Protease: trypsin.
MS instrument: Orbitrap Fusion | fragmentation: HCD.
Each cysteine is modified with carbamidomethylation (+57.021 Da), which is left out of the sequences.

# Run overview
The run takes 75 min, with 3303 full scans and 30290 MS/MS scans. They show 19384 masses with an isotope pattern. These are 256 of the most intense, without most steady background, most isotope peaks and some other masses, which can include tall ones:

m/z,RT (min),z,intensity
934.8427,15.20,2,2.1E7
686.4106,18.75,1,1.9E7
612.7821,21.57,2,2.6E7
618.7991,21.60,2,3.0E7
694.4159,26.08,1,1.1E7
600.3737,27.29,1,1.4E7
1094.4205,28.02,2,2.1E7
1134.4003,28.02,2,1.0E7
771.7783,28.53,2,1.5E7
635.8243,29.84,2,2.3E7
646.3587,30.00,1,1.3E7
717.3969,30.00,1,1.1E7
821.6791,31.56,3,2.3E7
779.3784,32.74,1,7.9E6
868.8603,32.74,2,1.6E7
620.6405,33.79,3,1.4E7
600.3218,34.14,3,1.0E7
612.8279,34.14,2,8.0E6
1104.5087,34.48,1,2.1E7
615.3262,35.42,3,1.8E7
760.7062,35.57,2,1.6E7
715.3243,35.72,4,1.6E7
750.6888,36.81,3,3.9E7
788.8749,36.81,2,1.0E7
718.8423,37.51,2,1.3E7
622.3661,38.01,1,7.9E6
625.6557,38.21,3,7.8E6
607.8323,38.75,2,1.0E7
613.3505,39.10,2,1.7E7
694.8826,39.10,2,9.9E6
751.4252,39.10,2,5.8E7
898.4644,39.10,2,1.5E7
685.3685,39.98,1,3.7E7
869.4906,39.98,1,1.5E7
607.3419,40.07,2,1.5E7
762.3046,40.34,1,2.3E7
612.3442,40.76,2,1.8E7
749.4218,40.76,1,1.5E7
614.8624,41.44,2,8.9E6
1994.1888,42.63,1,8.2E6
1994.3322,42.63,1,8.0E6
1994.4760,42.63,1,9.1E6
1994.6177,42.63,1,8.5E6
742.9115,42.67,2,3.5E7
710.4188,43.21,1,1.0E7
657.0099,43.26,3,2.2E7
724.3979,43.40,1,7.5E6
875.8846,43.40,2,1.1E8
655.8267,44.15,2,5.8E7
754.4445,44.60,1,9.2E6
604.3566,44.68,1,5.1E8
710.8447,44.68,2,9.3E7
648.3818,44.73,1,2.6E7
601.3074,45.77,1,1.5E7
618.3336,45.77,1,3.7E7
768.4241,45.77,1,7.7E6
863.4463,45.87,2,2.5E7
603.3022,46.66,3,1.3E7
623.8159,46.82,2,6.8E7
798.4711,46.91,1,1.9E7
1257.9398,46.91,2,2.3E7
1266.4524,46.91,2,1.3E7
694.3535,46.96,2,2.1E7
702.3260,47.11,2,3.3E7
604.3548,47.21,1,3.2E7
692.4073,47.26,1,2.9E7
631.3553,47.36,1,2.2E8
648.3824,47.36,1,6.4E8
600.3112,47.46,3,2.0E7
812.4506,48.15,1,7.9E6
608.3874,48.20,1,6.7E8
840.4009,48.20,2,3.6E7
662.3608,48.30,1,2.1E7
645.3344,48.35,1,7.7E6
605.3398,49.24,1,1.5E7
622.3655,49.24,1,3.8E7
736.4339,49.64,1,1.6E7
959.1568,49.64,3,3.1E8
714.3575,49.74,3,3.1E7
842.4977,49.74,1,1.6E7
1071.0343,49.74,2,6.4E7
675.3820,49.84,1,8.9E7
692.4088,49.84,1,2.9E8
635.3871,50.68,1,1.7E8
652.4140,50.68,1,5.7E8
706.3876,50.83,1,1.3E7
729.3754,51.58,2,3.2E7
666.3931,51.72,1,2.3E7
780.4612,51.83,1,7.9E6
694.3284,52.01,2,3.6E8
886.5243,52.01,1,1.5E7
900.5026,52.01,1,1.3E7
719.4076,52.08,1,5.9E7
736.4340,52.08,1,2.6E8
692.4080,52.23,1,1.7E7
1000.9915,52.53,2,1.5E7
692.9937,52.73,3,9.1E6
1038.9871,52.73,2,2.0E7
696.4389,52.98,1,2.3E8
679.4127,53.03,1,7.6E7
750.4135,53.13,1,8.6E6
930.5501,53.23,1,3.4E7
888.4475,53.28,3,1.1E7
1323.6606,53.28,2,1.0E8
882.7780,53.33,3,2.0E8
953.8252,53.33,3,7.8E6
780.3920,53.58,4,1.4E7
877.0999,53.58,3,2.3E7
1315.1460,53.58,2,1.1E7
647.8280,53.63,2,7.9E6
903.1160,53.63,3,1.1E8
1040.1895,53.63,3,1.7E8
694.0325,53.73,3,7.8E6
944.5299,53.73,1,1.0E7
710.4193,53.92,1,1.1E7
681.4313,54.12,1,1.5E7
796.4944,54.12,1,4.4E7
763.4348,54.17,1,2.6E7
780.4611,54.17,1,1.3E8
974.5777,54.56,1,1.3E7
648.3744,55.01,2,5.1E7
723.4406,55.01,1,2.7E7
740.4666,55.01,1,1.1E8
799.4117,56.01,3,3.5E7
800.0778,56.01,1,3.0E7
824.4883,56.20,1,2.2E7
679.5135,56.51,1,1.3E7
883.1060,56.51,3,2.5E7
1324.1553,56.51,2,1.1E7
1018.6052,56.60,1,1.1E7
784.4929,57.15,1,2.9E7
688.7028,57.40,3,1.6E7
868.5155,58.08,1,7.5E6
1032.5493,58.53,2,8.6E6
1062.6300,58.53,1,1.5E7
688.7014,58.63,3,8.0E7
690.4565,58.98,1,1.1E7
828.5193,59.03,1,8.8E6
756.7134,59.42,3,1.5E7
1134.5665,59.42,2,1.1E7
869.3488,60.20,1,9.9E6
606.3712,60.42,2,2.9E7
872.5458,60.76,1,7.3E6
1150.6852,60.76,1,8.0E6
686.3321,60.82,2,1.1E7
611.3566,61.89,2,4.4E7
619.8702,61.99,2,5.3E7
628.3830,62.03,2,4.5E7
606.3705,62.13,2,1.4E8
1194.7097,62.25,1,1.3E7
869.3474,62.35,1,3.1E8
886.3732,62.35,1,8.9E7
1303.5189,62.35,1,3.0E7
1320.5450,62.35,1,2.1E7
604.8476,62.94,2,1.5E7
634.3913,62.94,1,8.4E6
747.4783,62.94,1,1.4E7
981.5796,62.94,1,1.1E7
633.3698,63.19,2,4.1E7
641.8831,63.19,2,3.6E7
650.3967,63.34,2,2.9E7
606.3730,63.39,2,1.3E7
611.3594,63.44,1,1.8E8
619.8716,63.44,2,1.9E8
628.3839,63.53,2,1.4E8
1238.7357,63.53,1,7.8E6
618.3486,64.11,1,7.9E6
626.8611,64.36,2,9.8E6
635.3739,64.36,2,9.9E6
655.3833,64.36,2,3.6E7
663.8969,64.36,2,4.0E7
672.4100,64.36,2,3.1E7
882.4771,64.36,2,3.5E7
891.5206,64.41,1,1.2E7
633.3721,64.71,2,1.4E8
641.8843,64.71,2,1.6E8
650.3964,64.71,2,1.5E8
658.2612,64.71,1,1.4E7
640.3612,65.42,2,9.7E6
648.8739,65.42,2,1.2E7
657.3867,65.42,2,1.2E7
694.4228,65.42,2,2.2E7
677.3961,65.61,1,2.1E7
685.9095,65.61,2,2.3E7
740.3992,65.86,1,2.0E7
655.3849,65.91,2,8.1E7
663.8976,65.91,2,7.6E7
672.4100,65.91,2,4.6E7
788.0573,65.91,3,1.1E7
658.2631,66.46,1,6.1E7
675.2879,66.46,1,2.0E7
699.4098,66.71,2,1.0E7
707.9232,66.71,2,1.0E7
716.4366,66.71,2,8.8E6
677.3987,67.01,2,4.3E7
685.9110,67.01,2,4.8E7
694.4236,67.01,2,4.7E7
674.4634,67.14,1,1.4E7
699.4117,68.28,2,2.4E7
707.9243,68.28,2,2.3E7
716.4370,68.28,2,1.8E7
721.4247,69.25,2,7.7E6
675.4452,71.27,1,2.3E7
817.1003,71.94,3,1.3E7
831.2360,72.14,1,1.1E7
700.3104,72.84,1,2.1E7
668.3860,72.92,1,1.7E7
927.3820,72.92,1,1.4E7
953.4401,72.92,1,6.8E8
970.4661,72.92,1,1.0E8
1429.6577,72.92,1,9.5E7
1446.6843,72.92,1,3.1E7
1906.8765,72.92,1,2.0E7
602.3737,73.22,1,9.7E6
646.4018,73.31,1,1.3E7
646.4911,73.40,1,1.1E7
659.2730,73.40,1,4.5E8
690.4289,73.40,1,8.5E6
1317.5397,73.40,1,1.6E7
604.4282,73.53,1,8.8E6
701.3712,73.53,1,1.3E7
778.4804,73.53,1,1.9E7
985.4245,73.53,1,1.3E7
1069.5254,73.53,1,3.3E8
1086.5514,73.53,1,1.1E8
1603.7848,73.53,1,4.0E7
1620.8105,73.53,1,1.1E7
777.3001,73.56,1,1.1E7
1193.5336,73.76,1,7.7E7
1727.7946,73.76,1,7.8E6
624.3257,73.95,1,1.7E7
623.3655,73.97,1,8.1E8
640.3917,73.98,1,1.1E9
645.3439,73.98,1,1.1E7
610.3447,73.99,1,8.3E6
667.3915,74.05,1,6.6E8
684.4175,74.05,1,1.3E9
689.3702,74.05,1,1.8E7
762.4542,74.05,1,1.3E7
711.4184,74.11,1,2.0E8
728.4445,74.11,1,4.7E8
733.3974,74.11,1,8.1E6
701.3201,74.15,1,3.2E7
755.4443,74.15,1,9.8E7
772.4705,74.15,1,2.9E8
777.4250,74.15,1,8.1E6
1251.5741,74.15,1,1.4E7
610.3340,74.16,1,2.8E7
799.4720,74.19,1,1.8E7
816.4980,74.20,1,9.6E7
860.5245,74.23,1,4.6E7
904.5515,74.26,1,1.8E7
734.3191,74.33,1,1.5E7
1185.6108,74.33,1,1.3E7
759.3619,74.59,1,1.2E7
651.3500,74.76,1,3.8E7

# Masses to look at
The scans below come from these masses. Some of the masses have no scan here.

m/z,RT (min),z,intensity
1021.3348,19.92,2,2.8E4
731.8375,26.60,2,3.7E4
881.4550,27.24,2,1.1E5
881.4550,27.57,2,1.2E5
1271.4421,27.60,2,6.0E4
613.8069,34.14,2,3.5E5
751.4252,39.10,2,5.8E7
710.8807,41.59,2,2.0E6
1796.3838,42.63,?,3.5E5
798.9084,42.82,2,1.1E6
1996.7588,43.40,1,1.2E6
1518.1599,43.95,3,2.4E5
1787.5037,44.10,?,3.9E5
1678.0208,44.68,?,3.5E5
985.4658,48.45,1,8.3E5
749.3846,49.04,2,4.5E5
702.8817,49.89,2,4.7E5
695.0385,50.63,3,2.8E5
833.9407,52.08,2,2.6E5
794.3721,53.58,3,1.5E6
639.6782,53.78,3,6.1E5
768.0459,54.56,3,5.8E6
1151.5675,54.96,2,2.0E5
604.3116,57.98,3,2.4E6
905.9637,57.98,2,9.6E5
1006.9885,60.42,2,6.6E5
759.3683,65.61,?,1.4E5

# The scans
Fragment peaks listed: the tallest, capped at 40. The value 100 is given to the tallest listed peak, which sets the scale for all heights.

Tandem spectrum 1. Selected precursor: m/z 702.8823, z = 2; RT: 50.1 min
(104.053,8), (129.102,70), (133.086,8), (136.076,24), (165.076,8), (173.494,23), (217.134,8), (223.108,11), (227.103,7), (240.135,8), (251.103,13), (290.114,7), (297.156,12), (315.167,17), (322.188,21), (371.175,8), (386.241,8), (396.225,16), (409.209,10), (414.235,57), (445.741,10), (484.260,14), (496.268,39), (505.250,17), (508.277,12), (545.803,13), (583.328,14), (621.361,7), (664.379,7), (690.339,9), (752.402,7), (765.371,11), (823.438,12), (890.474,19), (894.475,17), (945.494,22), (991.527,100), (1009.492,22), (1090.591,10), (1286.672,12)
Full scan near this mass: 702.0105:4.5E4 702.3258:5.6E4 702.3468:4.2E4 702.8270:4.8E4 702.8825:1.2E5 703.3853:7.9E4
Assignments:
y3 409.21
y4 508.28
y5 621.36
y6 752.40
y7 823.44
y8 894.48
y9 991.53
y9++ 496.27
y10 1090.59
y10++ 545.80
b3 315.17
b4 414.24
y1-H2O 129.10
b3-H2O 297.16
b4-H2O 396.23
a4 386.24
PAA internal 240.14
PAAM internal 371.18
PAAMI internal 484.26
PAAMIV internal 583.33
immonium M 104.05
Peptide call: DAKVPAAMIVFDK [0.99]

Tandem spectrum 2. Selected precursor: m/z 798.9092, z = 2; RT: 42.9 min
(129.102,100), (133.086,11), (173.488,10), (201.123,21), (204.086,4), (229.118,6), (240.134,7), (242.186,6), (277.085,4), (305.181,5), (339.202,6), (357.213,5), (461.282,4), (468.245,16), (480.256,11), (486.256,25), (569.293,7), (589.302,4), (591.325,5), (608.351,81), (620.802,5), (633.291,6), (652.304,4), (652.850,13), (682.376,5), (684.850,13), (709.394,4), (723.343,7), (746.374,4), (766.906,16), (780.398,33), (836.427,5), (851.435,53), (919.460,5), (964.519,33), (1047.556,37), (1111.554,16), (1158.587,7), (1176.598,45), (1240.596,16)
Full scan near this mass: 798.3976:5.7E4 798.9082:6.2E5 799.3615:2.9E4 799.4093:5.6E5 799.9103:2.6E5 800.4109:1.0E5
Assignments:
y3 305.18
y4 461.28
y5 608.35
y7 780.40
y8 851.44
y9 964.52
y10 1111.55
y11 1240.60
y11++ 620.80
y12++ 684.85
b2 229.12
b3 357.21
b4 486.26
b5 633.29
b6 746.37
y1-H2O 129.10
y5-NH3 591.33
y10-CH4SO 1047.56
y11-CH4SO 1176.60
y12-CH4SO++ 652.85
b3-H2O 339.20
b4-H2O 468.25
b5-CH4SO 569.29
b6-CH4SO 682.38
a2 201.12
prec-CH4SO++ 766.91
LK internal 242.19
EM[Oxidation] internal 277.09
Peptide call: DLKEM[Oxidation]LAGDFRTGK [0.99]

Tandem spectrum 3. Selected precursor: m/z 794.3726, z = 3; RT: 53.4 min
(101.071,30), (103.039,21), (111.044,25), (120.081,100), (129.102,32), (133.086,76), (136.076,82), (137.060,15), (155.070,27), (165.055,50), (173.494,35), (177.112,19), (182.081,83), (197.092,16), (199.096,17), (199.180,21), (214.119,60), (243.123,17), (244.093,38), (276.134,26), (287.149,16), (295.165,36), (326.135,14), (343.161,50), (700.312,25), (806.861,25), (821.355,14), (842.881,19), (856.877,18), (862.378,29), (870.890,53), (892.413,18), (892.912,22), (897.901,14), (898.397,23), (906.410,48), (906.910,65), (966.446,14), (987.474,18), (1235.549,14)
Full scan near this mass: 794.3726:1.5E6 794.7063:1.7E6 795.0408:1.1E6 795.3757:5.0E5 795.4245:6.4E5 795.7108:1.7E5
Assignments:
y1 182.08
y2 295.17
b2 214.12
b3 343.16
b13++ 806.86
b15++ 870.89
b16++ 906.41
b2-NH3 197.09
b3-NH3 326.14
b15-NH3++ 862.38
b16-NH3++ 897.90
NE internal 244.09
FQ internal 276.13
immonium Q 101.07
immonium F 120.08
immonium Y 136.08
b16-NH3++ M+1 898.40
b16++ M+1 906.91
Peptide call: VNEYSFLNHQHQDAGAFQIY [0.90]

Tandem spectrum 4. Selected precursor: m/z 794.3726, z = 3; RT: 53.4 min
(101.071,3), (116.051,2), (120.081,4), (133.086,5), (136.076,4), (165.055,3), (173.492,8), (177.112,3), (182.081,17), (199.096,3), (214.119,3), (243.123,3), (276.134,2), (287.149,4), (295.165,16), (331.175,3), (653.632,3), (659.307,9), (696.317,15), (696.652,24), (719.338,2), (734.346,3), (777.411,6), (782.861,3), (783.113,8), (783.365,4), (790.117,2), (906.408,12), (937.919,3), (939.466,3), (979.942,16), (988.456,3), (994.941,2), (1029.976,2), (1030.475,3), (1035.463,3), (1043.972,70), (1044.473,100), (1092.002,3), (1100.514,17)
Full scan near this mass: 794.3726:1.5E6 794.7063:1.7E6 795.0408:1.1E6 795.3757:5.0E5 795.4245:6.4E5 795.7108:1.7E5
Same precursor as scan 3 and at about the same time. Recurring here: that scan's b2, b16++, y1 and y2.
Assignments:
y1 182.08
y2 295.17
b2 214.12
b16++ 906.41
b17++ 979.94
b18++ 1043.97
b19++ 1100.51
b18-NH3++ 1035.46
b19-NH3++ 1092.00
FQ internal 276.13
immonium Q 101.07
immonium F 120.08
immonium Y 136.08
b18++ M+1 1044.47
Peptide call: VNEYSFLNHQHQDAGAFQIY [0.90]

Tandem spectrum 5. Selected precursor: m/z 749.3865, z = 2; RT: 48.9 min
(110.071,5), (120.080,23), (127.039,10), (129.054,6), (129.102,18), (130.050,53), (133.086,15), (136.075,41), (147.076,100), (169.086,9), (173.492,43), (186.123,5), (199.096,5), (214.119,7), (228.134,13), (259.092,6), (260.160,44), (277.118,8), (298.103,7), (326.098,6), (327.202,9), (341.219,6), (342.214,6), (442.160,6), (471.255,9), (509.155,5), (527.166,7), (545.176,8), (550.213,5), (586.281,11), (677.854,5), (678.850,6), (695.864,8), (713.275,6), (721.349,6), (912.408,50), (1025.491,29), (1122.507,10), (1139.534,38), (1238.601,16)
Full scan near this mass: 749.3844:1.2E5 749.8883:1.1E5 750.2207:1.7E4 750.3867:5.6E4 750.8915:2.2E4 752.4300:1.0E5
Assignments:
y1 147.08
y2 260.16
b4 342.21
b5 471.26
b6 586.28
b8 912.41
b9 1025.49
b10 1139.53
b11 1238.60
y1-NH3 130.05
y3-H2O 341.22
b10-NH3 1122.51
NV-CO internal 186.12
NV internal 214.12
LN internal 228.13
LNV internal 327.20
DYY internal 442.16
immonium Y 136.08
Peptide call: KAAAEDYYLNVIQ [0.99]

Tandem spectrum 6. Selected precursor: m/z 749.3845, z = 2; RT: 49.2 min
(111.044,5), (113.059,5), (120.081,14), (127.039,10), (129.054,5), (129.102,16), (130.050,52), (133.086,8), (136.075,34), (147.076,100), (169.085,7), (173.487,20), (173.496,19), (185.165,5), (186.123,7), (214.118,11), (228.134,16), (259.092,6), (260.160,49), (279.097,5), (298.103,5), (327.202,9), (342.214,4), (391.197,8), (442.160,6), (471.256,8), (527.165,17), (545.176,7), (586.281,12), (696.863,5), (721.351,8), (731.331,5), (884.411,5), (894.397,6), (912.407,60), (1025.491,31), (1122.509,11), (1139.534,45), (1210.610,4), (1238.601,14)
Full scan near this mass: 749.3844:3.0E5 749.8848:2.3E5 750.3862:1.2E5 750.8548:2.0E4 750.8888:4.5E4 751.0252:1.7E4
The same precursor as scan 5 and at about the same time. Shared peaks include scan 5's b5, b6, b8, b9, b10, b11, y1 and y2.
Assignments:
y1 147.08
y2 260.16
b4 342.21
b5 471.26
b6 586.28
b8 912.41
b9 1025.49
b10 1139.53
b11 1238.60
y1-NH3 130.05
b7-H2O 731.33
b8-H2O 894.40
b10-NH3 1122.51
a8 884.41
a11 1210.61
NV-CO internal 186.12
NV internal 214.12
LN internal 228.13
DY internal 279.10
LNV internal 327.20
YLN internal 391.20
DYY internal 442.16
immonium Y 136.08
Peptide call: KAAAEDYYLNVIQ [0.99]

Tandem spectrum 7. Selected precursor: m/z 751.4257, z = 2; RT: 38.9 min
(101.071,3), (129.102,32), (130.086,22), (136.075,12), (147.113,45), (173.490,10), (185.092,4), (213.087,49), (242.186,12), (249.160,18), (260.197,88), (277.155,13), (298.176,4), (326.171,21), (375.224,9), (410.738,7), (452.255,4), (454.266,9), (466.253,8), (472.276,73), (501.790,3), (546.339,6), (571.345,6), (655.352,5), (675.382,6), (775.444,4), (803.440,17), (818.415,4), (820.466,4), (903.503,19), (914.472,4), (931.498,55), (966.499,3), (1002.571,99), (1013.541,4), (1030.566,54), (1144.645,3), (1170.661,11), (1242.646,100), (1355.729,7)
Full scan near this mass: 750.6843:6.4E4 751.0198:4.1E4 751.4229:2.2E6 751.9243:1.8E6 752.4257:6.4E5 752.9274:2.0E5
Assignments:
y1 147.11
y2 260.20
y3 375.22
y4 472.28
y5 571.35
b2 277.16
b4 546.34
b5 675.38
b6 803.44
b7 931.50
b7++ 466.25
b8 1030.57
b10 1242.65
b11 1355.73
y1-H2O 129.10
y1-NH3 130.09
y2-H2O 242.19
y4-H2O 454.27
b7-NH3 914.47
b8-NH3 1013.54
a2 249.16
a6 775.44
a7 903.50
a8 1002.57
PD-CO internal 185.09
PD internal 213.09
PDL internal 326.17
immonium Q 101.07
immonium Y 136.08
Peptide call: LYLREQQVPDLK [0.99]

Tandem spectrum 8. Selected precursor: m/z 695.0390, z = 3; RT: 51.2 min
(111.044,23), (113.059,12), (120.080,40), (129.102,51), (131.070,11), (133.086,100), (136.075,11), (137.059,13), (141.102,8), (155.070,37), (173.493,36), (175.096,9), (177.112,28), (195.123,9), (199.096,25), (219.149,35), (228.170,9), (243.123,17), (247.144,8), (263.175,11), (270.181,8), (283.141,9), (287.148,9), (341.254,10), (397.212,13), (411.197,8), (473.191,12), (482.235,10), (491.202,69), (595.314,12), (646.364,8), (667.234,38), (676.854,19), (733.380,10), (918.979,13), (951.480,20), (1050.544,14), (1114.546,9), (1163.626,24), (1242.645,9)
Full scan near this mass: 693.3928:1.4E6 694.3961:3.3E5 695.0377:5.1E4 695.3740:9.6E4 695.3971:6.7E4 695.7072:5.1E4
Assignments:
y7 733.38
y9 951.48
y10 1114.55
y11 1242.65
y17++ 918.98
b2 247.14
y1-H2O 129.10
a2 219.15
immonium F 120.08
immonium Y 136.08
Peptide call: VFPANQAIKYFATDGKQGK [0.90]

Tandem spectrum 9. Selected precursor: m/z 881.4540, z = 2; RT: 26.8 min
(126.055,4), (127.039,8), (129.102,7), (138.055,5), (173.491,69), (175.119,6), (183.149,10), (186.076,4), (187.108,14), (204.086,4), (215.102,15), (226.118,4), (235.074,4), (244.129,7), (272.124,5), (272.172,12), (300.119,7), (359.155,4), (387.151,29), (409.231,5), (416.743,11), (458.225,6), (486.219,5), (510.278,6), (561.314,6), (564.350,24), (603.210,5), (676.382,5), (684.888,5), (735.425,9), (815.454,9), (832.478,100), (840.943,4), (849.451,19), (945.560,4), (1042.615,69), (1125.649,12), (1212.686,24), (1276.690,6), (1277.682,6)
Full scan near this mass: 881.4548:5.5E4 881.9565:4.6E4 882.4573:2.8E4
Assignments:
y1 175.12
y2 272.17
y3 409.23
y4 510.28
y6 735.43
y7 832.48
y8 945.56
y9 1042.62
y11 1276.69
b2 215.10
b4 387.15
b5 486.22
y7-NH3 815.45
y10-CH4SO 1125.65
y11-CH4SO 1212.69
a2 187.11
a4 359.16
a5 458.23
prec-CH4SO++ 849.45
GVS-H2O internal 226.12
SM[Oxidation] internal 235.07
GVS internal 244.13
VDG internal 272.12
PPKTH internal 561.31
Peptide call: DVDGVSM[Oxidation]PIPPKTHPR [0.99]

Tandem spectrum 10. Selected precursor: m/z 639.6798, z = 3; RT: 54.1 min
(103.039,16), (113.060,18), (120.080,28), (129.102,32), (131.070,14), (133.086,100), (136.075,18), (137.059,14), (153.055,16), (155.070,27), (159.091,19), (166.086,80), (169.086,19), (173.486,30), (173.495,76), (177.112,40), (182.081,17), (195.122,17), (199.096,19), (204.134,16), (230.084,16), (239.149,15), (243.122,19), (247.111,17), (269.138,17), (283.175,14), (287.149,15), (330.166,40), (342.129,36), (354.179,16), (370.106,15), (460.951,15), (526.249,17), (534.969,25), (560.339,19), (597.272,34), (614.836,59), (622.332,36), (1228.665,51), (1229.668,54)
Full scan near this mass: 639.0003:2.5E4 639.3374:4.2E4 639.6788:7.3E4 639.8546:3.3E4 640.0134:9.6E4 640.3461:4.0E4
Assignments:
y2 204.13
y5 560.34
y11 1228.67
y11++ 614.84
b2 247.11
y1-H2O 129.10
immonium W 159.09
y11 M+1 1229.67
Peptide call: VM[Oxidation]TDLLPGTWQVLKDGK [0.80]

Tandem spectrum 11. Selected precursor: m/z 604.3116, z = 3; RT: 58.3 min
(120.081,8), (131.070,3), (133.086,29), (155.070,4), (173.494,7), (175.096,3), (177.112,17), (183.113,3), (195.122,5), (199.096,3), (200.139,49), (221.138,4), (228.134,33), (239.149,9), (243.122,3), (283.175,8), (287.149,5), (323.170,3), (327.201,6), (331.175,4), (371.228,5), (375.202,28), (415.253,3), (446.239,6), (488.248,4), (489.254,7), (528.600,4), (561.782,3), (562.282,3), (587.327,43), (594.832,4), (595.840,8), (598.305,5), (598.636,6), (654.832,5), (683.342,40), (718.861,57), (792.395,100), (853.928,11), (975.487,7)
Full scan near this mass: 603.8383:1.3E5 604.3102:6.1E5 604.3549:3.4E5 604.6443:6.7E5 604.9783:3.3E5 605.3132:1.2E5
Assignments:
y8 975.49
y8++ 488.25
y9++ 561.78
y11++ 654.83
y12++ 683.34
y13++ 718.86
y14++ 792.40
y14+++ 528.60
b2 228.13
b3 375.20
b4 446.24
a2 200.14
prec-H2O+++ 598.31
prec-NH3+++ 598.64
immonium F 120.08
y9++ M+1 562.28
Peptide call: NLFAGVSFPEFKDSPR [0.90]

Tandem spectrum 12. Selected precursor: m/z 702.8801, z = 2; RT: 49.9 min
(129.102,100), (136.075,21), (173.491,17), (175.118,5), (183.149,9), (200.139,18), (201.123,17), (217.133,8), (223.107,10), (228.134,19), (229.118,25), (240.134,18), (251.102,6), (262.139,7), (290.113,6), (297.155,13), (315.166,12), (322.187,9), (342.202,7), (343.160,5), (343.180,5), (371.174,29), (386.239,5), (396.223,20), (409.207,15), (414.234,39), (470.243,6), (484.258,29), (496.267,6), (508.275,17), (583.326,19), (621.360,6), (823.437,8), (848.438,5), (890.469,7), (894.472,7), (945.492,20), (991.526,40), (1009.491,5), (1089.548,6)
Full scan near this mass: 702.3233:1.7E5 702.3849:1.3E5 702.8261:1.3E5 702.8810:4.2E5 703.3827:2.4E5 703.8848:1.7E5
The same precursor as scan 1 and at about the same time. Shared peaks include scan 1's b4, y3, y4, y5, y7, y8, y9 and y9++.
Assignments:
y2 262.14
y3 409.21
y4 508.28
y5 621.36
y7 823.44
y8 894.47
y9 991.53
y9++ 496.27
b3 315.17
b4 414.23
y1-H2O 129.10
b3-H2O 297.16
b4-H2O 396.22
a4 386.24
PAA internal 240.13
PAAM internal 371.17
PAAMI internal 484.26
PAAMIV internal 583.33
Peptide call: DAKVPAAMIVFDK [0.99]

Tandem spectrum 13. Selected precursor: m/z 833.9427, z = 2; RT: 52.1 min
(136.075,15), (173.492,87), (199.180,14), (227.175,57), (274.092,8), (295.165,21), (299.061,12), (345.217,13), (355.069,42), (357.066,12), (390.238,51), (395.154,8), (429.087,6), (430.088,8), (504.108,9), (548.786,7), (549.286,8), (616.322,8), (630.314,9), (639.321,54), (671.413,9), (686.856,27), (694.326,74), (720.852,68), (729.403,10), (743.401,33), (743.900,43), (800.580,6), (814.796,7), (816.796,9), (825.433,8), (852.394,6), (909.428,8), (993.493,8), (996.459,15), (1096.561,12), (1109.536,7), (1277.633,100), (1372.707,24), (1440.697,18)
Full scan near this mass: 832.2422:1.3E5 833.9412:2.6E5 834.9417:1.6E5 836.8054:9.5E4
Assignments:
y2 295.17
y9 909.43
y10 996.46
y11 1109.54
y13 1277.63
y13++ 639.32
y14 1440.70
y14++ 720.85
b2 227.18
b3 390.24
b6 671.41
b14 1372.71
b14++ 686.86
b15++ 743.40
y13-H2O++ 630.31
a2 199.18
immonium Y 136.08
b15++ M+1 743.90
Peptide call: ILYPALSAKGDDGALY [0.90]

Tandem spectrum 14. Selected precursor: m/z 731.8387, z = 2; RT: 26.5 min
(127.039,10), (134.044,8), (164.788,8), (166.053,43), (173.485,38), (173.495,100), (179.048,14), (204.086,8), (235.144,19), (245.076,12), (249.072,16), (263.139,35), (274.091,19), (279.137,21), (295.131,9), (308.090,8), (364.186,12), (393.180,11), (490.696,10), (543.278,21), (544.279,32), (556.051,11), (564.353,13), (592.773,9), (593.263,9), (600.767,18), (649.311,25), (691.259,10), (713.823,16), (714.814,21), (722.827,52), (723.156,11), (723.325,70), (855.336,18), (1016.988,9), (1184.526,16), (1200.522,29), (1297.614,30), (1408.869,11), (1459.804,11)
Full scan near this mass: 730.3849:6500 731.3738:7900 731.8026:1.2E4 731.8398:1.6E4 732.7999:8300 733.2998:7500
Assignments:
y1 166.05
y2 279.14
y3 393.18
y10 1200.52
y10++ 600.77
b2 263.14
b3 364.19
b10 1184.53
b10++ 592.77
b11 1297.61
b11++ 649.31
a2 235.14
prec-H2O++ 722.83
prec-NH3++ 723.33
Peptide call: VYTTYRDGNNLM[Oxidation] [0.65]

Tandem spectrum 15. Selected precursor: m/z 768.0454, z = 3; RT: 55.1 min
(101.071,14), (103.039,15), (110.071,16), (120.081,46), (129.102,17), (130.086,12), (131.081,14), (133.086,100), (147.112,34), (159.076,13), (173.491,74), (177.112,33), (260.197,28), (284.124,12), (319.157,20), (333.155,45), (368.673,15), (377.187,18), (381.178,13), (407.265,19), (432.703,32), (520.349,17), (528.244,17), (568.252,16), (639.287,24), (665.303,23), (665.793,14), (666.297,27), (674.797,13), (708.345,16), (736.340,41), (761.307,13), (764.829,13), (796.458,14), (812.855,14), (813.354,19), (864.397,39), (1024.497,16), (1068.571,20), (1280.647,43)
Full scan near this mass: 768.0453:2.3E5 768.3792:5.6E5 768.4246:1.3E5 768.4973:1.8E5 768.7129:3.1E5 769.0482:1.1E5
Assignments:
y1 147.11
y2 260.20
y3 407.27
y4 520.35
y6 796.46
y9 1068.57
y11 1280.65
b2 159.08
b13++ 674.80
y1-H2O 129.10
y1-NH3 130.09
b13-H2O++ 665.79
a2 131.08
PGE internal 284.12
PPGE internal 381.18
PPGEF internal 528.24
PGEFH internal 568.25
PGEFHA internal 639.29
PPGEFH internal 665.30
immonium Q 101.07
immonium H 110.07
immonium F 120.08
Peptide call: ASPPGEFHAQPDNGTFELFIK [0.90]

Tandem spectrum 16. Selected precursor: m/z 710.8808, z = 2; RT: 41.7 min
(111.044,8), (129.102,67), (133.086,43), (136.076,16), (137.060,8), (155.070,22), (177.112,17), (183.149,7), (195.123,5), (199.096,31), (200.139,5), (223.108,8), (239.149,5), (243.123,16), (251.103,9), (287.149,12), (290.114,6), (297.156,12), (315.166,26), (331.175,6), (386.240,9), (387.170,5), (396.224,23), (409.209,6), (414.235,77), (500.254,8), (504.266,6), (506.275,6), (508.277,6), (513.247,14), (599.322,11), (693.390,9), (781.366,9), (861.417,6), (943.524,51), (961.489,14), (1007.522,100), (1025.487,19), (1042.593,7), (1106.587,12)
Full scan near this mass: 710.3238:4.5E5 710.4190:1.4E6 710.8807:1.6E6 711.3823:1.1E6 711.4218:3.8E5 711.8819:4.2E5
Relative to scan 1, this peptide measures about 16.00 Da heavier. Shared peaks include scan 1's b3, b4, y3 and y4. Moved by the same mass, divided by the ion's charge: that scan's y9 to 1007.52, y9++ to 504.27, y10 to 1106.59.
Assignments:
y3 409.21
y4 508.28
y9 1007.52
y9++ 504.27
y10 1106.59
b3 315.17
b4 414.24
y1-H2O 129.10
y9-CH4SO 943.52
y10-CH4SO 1042.59
b3-H2O 297.16
b4-H2O 396.22
a4 386.24
PAAM[Oxidation] internal 387.17
PAAM[Oxidation]I internal 500.25
PAAM[Oxidation]IV internal 599.32
Peptide call: DAKVPAAM[Oxidation]IVFDK [0.90]

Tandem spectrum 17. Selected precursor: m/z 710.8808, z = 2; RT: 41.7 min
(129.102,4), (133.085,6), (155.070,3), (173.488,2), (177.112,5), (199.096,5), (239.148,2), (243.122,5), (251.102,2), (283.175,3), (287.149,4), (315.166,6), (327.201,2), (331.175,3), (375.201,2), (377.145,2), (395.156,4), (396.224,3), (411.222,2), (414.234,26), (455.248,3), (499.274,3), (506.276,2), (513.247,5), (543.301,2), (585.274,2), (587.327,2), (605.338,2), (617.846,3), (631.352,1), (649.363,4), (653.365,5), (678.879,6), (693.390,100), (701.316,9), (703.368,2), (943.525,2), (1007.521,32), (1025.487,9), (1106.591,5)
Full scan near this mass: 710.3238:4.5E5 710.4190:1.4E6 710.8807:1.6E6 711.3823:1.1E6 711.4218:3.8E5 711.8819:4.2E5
Same precursor as scan 16 and at about the same time. Shared peaks include scan 16's b3, b4, y9 and y10.
Assignments:
y9 1007.52
y10 1106.59
y11++ 617.85
b3 315.17
b4 414.23
b7 653.37
y1-H2O 129.10
y9-CH4SO 943.53
b4-H2O 396.22
prec-CH4SO++ 678.88
Peptide call: DAKVPAAM[Oxidation]IVFDK [0.90]

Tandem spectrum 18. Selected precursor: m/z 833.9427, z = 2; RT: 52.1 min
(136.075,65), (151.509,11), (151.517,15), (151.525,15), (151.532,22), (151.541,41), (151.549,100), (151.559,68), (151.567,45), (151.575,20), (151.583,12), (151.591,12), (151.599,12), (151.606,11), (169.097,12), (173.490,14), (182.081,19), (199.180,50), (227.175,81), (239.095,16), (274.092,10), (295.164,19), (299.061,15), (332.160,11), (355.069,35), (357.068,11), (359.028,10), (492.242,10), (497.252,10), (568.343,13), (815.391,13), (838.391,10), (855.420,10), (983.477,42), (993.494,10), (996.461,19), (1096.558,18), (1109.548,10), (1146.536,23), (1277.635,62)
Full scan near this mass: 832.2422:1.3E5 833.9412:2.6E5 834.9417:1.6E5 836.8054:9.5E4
Same precursor as scan 13 and at about the same time. Shared peaks include scan 13's b2, y2, y10, y11 and y13.
Assignments:
y1 182.08
y2 295.16
y8 838.39
y10 996.46
y11 1109.55
y13 1277.64
b2 227.18
a2 199.18
YPA internal 332.16
PALSAK internal 568.34
immonium Y 136.08
Peptide call: ILYPALSAKGDDGALY [0.90]

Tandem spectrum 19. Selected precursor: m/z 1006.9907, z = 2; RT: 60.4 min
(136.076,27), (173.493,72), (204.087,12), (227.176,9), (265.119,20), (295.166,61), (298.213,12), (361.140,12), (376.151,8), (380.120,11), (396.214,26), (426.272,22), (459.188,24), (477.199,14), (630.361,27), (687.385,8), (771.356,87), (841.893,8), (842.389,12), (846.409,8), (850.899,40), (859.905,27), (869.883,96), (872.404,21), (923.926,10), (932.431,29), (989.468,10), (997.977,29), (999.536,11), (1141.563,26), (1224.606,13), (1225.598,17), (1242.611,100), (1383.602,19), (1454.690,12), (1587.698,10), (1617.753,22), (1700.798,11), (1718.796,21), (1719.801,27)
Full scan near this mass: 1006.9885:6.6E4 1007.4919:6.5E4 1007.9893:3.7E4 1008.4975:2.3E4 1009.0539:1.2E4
Assignments:
y2 295.17
y3 396.21
y6 771.36
y7 872.40
y12 1383.60
y14 1587.70
b2 227.18
b3 298.21
b4 426.27
b6 630.36
b7 687.39
b11 1141.56
b12 1242.61
b14 1454.69
b15 1617.75
b16 1718.80
b12-H2O 1224.61
b16-H2O 1700.80
prec-H2O++ 997.98
YT internal 265.12
PDY internal 376.15
TPDY internal 477.20
immonium Y 136.08
b16 M+1 1719.80
Peptide call: ILAQGFGPDNQTPDYTYL [0.99]

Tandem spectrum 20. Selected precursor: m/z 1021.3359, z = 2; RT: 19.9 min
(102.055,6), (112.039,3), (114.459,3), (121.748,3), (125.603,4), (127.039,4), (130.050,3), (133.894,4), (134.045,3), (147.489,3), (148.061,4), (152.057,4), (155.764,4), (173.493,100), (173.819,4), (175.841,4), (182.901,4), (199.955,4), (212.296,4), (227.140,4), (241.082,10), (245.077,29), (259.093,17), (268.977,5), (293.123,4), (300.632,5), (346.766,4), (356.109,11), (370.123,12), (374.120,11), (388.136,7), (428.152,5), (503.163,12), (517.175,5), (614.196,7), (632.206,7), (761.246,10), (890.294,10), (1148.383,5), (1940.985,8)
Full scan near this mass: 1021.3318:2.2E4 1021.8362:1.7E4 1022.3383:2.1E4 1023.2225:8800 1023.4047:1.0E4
Assignments:
y1 148.06
b2 259.09
b3 388.14
b4 517.18
b5 632.21
b6 761.25
b7 890.29
y1-H2O 130.05
b2-H2O 241.08
b3-H2O 370.12
b5-H2O 614.20
a1 102.06
EED-H2O internal 356.11
EED internal 374.12
EEED internal 503.16
Peptide call: EEEEDEEDEEDEEEEE [0.90]

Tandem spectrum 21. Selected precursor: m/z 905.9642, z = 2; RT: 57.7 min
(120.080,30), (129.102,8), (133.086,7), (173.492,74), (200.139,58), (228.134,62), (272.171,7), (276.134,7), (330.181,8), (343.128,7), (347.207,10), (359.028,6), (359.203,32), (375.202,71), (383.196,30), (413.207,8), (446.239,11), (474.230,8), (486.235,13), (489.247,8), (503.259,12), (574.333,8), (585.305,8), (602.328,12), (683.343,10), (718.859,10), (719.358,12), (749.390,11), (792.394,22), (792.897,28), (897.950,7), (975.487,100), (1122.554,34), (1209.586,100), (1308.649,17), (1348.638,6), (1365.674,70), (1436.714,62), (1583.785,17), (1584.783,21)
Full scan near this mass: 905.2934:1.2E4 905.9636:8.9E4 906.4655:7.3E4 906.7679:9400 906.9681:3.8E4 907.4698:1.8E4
Same neutral mass as scan 11, at another charge. Shared peaks include that scan's b2, b3, b4, y8, y12++, y13++ and y14++.
Assignments:
y2 272.17
y3 359.20
y4 474.23
y6 749.39
y8 975.49
y9 1122.55
y11 1308.65
y12 1365.67
y12++ 683.34
y13 1436.71
y13++ 718.86
y14 1583.79
y14++ 792.39
b2 228.13
b3 375.20
b4 446.24
b5 503.26
b6 602.33
b11 1209.59
y12-NH3 1348.64
b5-NH3 486.24
b6-NH3 585.31
a2 200.14
a3 347.21
a6 574.33
FAG internal 276.13
immonium F 120.08
y13++ M+1 719.36
y14++ M+1 792.90
y14 M+1 1584.78
Peptide call: NLFAGVSFPEFKDSPR [0.99]

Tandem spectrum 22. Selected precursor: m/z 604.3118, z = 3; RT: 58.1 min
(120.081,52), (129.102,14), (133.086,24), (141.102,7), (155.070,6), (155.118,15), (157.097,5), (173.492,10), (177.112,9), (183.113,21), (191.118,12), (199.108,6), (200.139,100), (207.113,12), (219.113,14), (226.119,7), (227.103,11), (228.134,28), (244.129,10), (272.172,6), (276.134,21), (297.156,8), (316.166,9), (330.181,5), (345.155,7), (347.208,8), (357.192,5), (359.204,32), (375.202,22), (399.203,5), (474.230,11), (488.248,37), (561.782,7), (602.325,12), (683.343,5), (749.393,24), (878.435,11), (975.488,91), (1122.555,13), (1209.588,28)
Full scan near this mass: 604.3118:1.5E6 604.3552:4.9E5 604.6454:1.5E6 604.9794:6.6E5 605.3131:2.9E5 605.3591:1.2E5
The same neutral mass as scan 21, at another charge and at about the same time. The peaks in common include that scan's b11, y2, y3, y4, y6, y8, y9 and y12++.
Assignments:
y2 272.17
y3 359.20
y4 474.23
y6 749.39
y7 878.44
y8 975.49
y8++ 488.25
y9 1122.56
y9++ 561.78
y12++ 683.34
b2 228.13
b3 375.20
b6 602.33
b11 1209.59
b3-H2O 357.19
a2 200.14
a3 347.21
GV-CO internal 129.10
GV internal 157.10
FA-CO internal 191.12
PE-CO internal 199.11
FA internal 219.11
PE internal 227.10
KD internal 244.13
FAG internal 276.13
immonium F 120.08
Peptide call: NLFAGVSFPEFKDSPR [0.99]

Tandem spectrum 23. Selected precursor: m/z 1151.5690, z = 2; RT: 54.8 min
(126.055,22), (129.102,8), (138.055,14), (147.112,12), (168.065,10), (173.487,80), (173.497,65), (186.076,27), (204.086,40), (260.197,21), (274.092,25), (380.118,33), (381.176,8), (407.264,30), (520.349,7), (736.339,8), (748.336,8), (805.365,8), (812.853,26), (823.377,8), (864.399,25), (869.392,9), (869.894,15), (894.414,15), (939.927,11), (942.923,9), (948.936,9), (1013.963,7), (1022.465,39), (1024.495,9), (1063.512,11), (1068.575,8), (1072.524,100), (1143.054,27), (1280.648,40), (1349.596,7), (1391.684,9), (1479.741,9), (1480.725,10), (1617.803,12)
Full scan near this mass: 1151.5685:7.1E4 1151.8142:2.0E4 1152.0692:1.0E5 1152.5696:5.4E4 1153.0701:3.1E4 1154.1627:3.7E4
The same neutral mass as scan 15, at another charge and at about the same time. The peaks in common include that scan's y1, y2, y3, y4, y9 and y11.
Assignments:
y1 147.11
y2 260.20
y3 407.26
y4 520.35
y9 1068.58
y11 1280.65
y13 1479.74
y19++ 1072.52
b8 823.38
b9 894.41
b10 1022.47
y1-H2O 129.10
y12-NH3 1391.68
y19-H2O++ 1063.51
b8-H2O 805.37
prec-NH3++ 1143.05
PPGE internal 381.18
Peptide call: ASPPGEFHAQPDNGTFELFIK [0.90]

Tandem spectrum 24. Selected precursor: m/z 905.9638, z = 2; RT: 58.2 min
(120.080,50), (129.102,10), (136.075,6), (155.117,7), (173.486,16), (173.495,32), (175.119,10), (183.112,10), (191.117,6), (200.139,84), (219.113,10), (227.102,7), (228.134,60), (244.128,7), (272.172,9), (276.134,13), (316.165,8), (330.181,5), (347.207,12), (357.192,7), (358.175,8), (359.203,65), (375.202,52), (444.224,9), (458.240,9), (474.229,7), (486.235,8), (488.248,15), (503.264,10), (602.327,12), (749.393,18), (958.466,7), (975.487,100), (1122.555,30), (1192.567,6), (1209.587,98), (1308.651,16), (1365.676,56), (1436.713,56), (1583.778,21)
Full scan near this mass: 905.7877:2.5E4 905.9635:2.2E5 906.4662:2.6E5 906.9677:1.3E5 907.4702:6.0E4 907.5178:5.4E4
The same neutral mass as scan 11, at another charge and at about the same time. The peaks in common include scan 11's b2, b3, y8 and y8++.
Assignments:
y1 175.12
y2 272.17
y3 359.20
y4 474.23
y6 749.39
y8 975.49
y8++ 488.25
y9 1122.56
y11 1308.65
y12 1365.68
y13 1436.71
y14 1583.78
b2 228.13
b3 375.20
b5 503.26
b6 602.33
b11 1209.59
y8-NH3 958.47
b3-H2O 357.19
b3-NH3 358.18
b5-NH3 486.24
b11-NH3 1192.57
a2 200.14
a3 347.21
FA-CO internal 191.12
FA internal 219.11
PE internal 227.10
KD internal 244.13
FAG internal 276.13
immonium F 120.08
Peptide call: NLFAGVSFPEFKDSPR [0.99]

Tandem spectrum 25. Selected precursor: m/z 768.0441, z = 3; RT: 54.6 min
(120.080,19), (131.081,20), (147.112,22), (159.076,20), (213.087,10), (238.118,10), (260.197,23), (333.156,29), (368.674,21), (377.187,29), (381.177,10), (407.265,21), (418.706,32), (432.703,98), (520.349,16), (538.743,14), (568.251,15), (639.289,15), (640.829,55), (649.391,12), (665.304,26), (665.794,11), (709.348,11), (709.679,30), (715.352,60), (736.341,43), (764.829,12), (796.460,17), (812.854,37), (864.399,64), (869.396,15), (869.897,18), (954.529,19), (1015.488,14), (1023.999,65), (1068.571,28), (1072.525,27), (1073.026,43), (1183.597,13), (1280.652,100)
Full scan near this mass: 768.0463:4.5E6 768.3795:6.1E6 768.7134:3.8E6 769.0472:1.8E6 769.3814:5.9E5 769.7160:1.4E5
The same precursor as scan 15 and at about the same time. The peaks in common include that scan's b2, y1, y2, y3, y4, y6, y9 and y11.
Assignments:
y1 147.11
y2 260.20
y3 407.27
y4 520.35
y5 649.39
y6 796.46
y8 954.53
y9 1068.57
y10 1183.60
y11 1280.65
y11++ 640.83
y18++ 1024.00
y19++ 1072.53
y19+++ 715.35
b2 159.08
y18-NH3++ 1015.49
b3-H2O 238.12
b13-H2O++ 665.79
a2 131.08
PD internal 213.09
PPGE internal 381.18
PGEFH internal 568.25
PGEFHA internal 639.29
PPGEFH internal 665.30
immonium F 120.08
y19++ M+1 1073.03
Peptide call: ASPPGEFHAQPDNGTFELFIK [0.99]

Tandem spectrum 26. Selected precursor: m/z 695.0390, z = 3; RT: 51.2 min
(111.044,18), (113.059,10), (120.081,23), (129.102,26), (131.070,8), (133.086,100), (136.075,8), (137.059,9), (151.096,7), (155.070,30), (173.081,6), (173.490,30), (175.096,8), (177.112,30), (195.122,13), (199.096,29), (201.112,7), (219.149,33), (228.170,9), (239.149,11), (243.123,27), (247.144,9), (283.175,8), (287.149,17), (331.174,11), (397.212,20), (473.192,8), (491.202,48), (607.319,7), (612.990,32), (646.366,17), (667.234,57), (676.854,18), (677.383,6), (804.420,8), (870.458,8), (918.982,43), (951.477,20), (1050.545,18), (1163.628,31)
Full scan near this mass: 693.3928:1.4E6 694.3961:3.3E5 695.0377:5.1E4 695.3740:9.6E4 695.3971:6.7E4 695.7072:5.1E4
Assignments:
y8 804.42
y16++ 870.46
y17++ 918.98
y17+++ 612.99
b2 247.14
y1-H2O 129.10
a2 219.15
immonium F 120.08
immonium Y 136.08
Peptide call: VFPANQAIKYFATDGKQGK [0.60]

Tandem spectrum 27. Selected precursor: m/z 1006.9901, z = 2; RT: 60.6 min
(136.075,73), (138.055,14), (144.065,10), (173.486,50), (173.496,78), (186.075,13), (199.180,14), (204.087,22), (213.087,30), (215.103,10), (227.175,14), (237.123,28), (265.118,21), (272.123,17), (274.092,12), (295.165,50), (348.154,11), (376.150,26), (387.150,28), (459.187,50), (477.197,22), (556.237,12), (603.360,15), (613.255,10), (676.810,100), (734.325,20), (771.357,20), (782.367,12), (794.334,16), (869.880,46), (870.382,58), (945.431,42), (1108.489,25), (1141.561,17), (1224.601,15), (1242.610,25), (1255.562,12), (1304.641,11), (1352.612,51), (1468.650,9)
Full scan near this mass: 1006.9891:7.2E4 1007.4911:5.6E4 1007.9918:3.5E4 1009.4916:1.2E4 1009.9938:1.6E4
Same precursor as scan 19 and at about the same time. Recurring here: that scan's b2, b11, b12, y2 and y6.
Assignments:
y2 295.17
y6 771.36
b2 227.18
b11 1141.56
b12 1242.61
b12-H2O 1224.60
a2 199.18
PDY internal 376.15
TPDY internal 477.20
PDNQT internal 556.24
immonium Y 136.08
Peptide call: ILAQGFGPDNQTPDYTYL [0.60]

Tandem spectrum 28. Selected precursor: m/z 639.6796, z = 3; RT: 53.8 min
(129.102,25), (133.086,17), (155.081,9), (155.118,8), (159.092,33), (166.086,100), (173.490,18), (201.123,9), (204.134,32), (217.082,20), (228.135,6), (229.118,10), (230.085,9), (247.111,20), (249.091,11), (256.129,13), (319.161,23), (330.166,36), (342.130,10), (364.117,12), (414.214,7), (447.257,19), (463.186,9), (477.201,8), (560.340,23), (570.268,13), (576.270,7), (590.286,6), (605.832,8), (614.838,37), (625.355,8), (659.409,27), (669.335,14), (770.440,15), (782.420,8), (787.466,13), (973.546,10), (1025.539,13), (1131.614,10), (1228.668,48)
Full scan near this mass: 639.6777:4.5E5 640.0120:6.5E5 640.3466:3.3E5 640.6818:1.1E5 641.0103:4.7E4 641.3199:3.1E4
Assignments:
y2 204.13
y3 319.16
y4 447.26
y5 560.34
y6 659.41
y7 787.47
y8 973.55
y10 1131.61
y11 1228.67
y11++ 614.84
b2 247.11
b4 463.19
b5 576.27
y1-H2O 129.10
y7-NH3 770.44
y11-H2O++ 605.83
b6-CH4SO 625.36
PG internal 155.08
DL-CO internal 201.12
TD internal 217.08
QV internal 228.14
DL internal 229.12
M[Oxidation]T internal 249.09
PGT internal 256.13
TDL internal 330.17
M[Oxidation]TD internal 364.12
WQV internal 414.21
M[Oxidation]TDL internal 477.20
PGTWQ internal 570.27
PGTWQV internal 669.34
immonium W 159.09
Peptide call: VM[Oxidation]TDLLPGTWQVLKDGK [0.99]

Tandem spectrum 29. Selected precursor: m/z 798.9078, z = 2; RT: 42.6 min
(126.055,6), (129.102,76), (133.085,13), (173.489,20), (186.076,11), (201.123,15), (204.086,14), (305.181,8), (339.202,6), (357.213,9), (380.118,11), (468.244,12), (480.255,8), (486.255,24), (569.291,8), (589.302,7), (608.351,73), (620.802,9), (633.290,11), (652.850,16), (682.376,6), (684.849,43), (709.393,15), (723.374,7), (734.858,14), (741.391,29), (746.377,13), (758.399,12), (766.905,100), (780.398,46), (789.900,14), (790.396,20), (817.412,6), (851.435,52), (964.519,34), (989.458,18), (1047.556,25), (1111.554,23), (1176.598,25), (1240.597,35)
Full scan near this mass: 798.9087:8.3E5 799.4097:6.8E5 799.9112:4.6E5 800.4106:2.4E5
Same precursor as scan 2 and at about the same time. Recurring here: scan 2's y5, y7, y8, y9, y10, y11, y11++ and y12++.
Assignments:
y3 305.18
y5 608.35
y6 723.37
y7 780.40
y8 851.44
y9 964.52
y10 1111.55
y11 1240.60
y11++ 620.80
y12++ 684.85
y13++ 741.39
b3 357.21
b4 486.26
b5 633.29
b6 746.38
b7 817.41
b9 989.46
y1-H2O 129.10
y10-CH4SO 1047.56
y11-CH4SO 1176.60
y12-CH4SO++ 652.85
y13-CH4SO++ 709.39
b3-H2O 339.20
b4-H2O 468.24
b5-CH4SO 569.29
b6-CH4SO 682.38
a2 201.12
prec-CH4SO++ 766.91
prec-H2O++ 789.90
prec-NH3++ 790.40
Peptide call: DLKEM[Oxidation]LAGDFRTGK [0.99]

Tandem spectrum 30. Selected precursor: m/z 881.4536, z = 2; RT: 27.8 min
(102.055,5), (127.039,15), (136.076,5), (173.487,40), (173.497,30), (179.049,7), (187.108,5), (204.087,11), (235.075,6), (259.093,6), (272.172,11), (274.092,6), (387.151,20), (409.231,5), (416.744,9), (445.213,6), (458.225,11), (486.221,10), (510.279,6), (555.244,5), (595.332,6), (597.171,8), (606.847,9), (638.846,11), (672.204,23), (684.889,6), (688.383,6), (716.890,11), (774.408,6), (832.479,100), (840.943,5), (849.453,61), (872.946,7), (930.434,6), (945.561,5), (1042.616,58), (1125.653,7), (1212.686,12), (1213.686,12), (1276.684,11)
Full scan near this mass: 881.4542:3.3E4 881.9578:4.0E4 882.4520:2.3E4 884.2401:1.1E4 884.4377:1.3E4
Same precursor as scan 9. Recurring here: scan 9's b5, y2, y3, y4, y7, y8, y9 and y11.
Assignments:
y2 272.17
y3 409.23
y4 510.28
y7 832.48
y8 945.56
y9 1042.62
y10++ 595.33
y11 1276.68
y11++ 638.85
y12++ 688.38
y13++ 716.89
y14++ 774.41
b4 387.15
b5 486.22
b9 930.43
y10-CH4SO 1125.65
y11-CH4SO 1212.69
y11-CH4SO++ 606.85
y13-CH4SO++ 684.89
b6-H2O 555.24
a2 187.11
a5 458.23
prec-CH4SO++ 849.45
prec-NH3++ 872.95
SM[Oxidation] internal 235.08
SM[Oxidation]PI internal 445.21
y11-CH4SO M+1 1213.69
Peptide call: DVDGVSM[Oxidation]PIPPKTHPR [0.99]

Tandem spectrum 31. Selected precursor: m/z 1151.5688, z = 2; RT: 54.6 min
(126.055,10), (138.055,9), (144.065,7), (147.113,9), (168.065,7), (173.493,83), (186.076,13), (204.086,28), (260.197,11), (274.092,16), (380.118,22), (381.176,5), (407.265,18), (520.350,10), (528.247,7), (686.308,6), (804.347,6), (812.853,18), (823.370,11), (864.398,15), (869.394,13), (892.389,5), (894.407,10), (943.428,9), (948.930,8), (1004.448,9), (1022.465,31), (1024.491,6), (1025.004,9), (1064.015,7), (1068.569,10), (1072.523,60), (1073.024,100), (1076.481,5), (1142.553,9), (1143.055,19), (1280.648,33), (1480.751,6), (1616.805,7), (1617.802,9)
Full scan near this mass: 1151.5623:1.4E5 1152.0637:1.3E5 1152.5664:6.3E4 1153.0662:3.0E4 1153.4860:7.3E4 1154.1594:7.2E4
Same precursor as scan 23 and at about the same time. Recurring here: scan 23's b10, y1, y2, y3, y4, y9, y11 and y19++.
Assignments:
y1 147.11
y2 260.20
y3 407.27
y4 520.35
y9 1068.57
y11 1280.65
y14 1616.81
y19++ 1072.52
b7 686.31
b8 823.37
b9 894.41
b10 1022.47
y19-NH3++ 1064.02
b10-H2O 1004.45
prec-H2O++ 1142.55
prec-NH3++ 1143.06
PPGE internal 381.18
PPGEF internal 528.25
y19++ M+1 1073.02
y14 M+1 1617.80
Peptide call: ASPPGEFHAQPDNGTFELFIK [0.99]

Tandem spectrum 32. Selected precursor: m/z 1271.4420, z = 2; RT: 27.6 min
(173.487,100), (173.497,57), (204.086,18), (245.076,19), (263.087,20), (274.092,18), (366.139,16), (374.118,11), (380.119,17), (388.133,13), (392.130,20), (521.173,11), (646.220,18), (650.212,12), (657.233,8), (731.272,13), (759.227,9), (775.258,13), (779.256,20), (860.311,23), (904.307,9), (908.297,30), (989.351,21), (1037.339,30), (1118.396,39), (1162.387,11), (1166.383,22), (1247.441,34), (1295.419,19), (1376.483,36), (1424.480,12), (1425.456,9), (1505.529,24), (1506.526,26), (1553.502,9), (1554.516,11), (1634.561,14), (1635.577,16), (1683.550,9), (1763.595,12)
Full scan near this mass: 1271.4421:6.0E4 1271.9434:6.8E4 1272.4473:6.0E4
Assignments:
y2 263.09
y3 392.13
y4 521.17
y5 650.21
y6 779.26
y7 908.30
y8 1037.34
y9 1166.38
y10 1295.42
y11 1424.48
y12 1553.50
b6 731.27
b7 860.31
b8 989.35
b9 1118.40
b10 1247.44
b11 1376.48
b12 1505.53
b13 1634.56
b14 1763.60
y2-H2O 245.08
y3-H2O 374.12
EEE internal 388.13
b12 M+1 1506.53
y12 M+1 1554.52
b13 M+1 1635.58
Peptide call: VEEEDEEEEEEEEEEEEEED [0.99]

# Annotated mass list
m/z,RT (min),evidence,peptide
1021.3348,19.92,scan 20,EEEEDEEDEEDEEEEE
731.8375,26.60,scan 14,VYTTYRDGNNLM[Oxidation] (uncertain)
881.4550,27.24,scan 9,DVDGVSM[Oxidation]PIPPKTHPR
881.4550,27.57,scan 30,DVDGVSM[Oxidation]PIPPKTHPR
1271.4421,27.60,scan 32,VEEEDEEEEEEEEEEEEEED
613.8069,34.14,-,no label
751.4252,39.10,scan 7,LYLREQQVPDLK
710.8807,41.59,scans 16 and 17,DAKVPAAM[Oxidation]IVFDK
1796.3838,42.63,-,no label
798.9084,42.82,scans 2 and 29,DLKEM[Oxidation]LAGDFRTGK
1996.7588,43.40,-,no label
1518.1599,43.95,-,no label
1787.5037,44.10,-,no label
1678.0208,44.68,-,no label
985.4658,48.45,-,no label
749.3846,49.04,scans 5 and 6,KAAAEDYYLNVIQ
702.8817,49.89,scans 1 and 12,DAKVPAAMIVFDK
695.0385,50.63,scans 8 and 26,VFPANQAIKYFATDGKQGK
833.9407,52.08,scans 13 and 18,ILYPALSAKGDDGALY
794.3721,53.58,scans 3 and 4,VNEYSFLNHQHQDAGAFQIY
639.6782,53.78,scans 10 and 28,VM[Oxidation]TDLLPGTWQVLKDGK
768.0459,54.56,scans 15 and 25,ASPPGEFHAQPDNGTFELFIK
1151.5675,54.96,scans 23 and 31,ASPPGEFHAQPDNGTFELFIK
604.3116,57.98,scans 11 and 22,NLFAGVSFPEFKDSPR
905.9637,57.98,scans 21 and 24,NLFAGVSFPEFKDSPR
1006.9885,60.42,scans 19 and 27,ILAQGFGPDNQTPDYTYL
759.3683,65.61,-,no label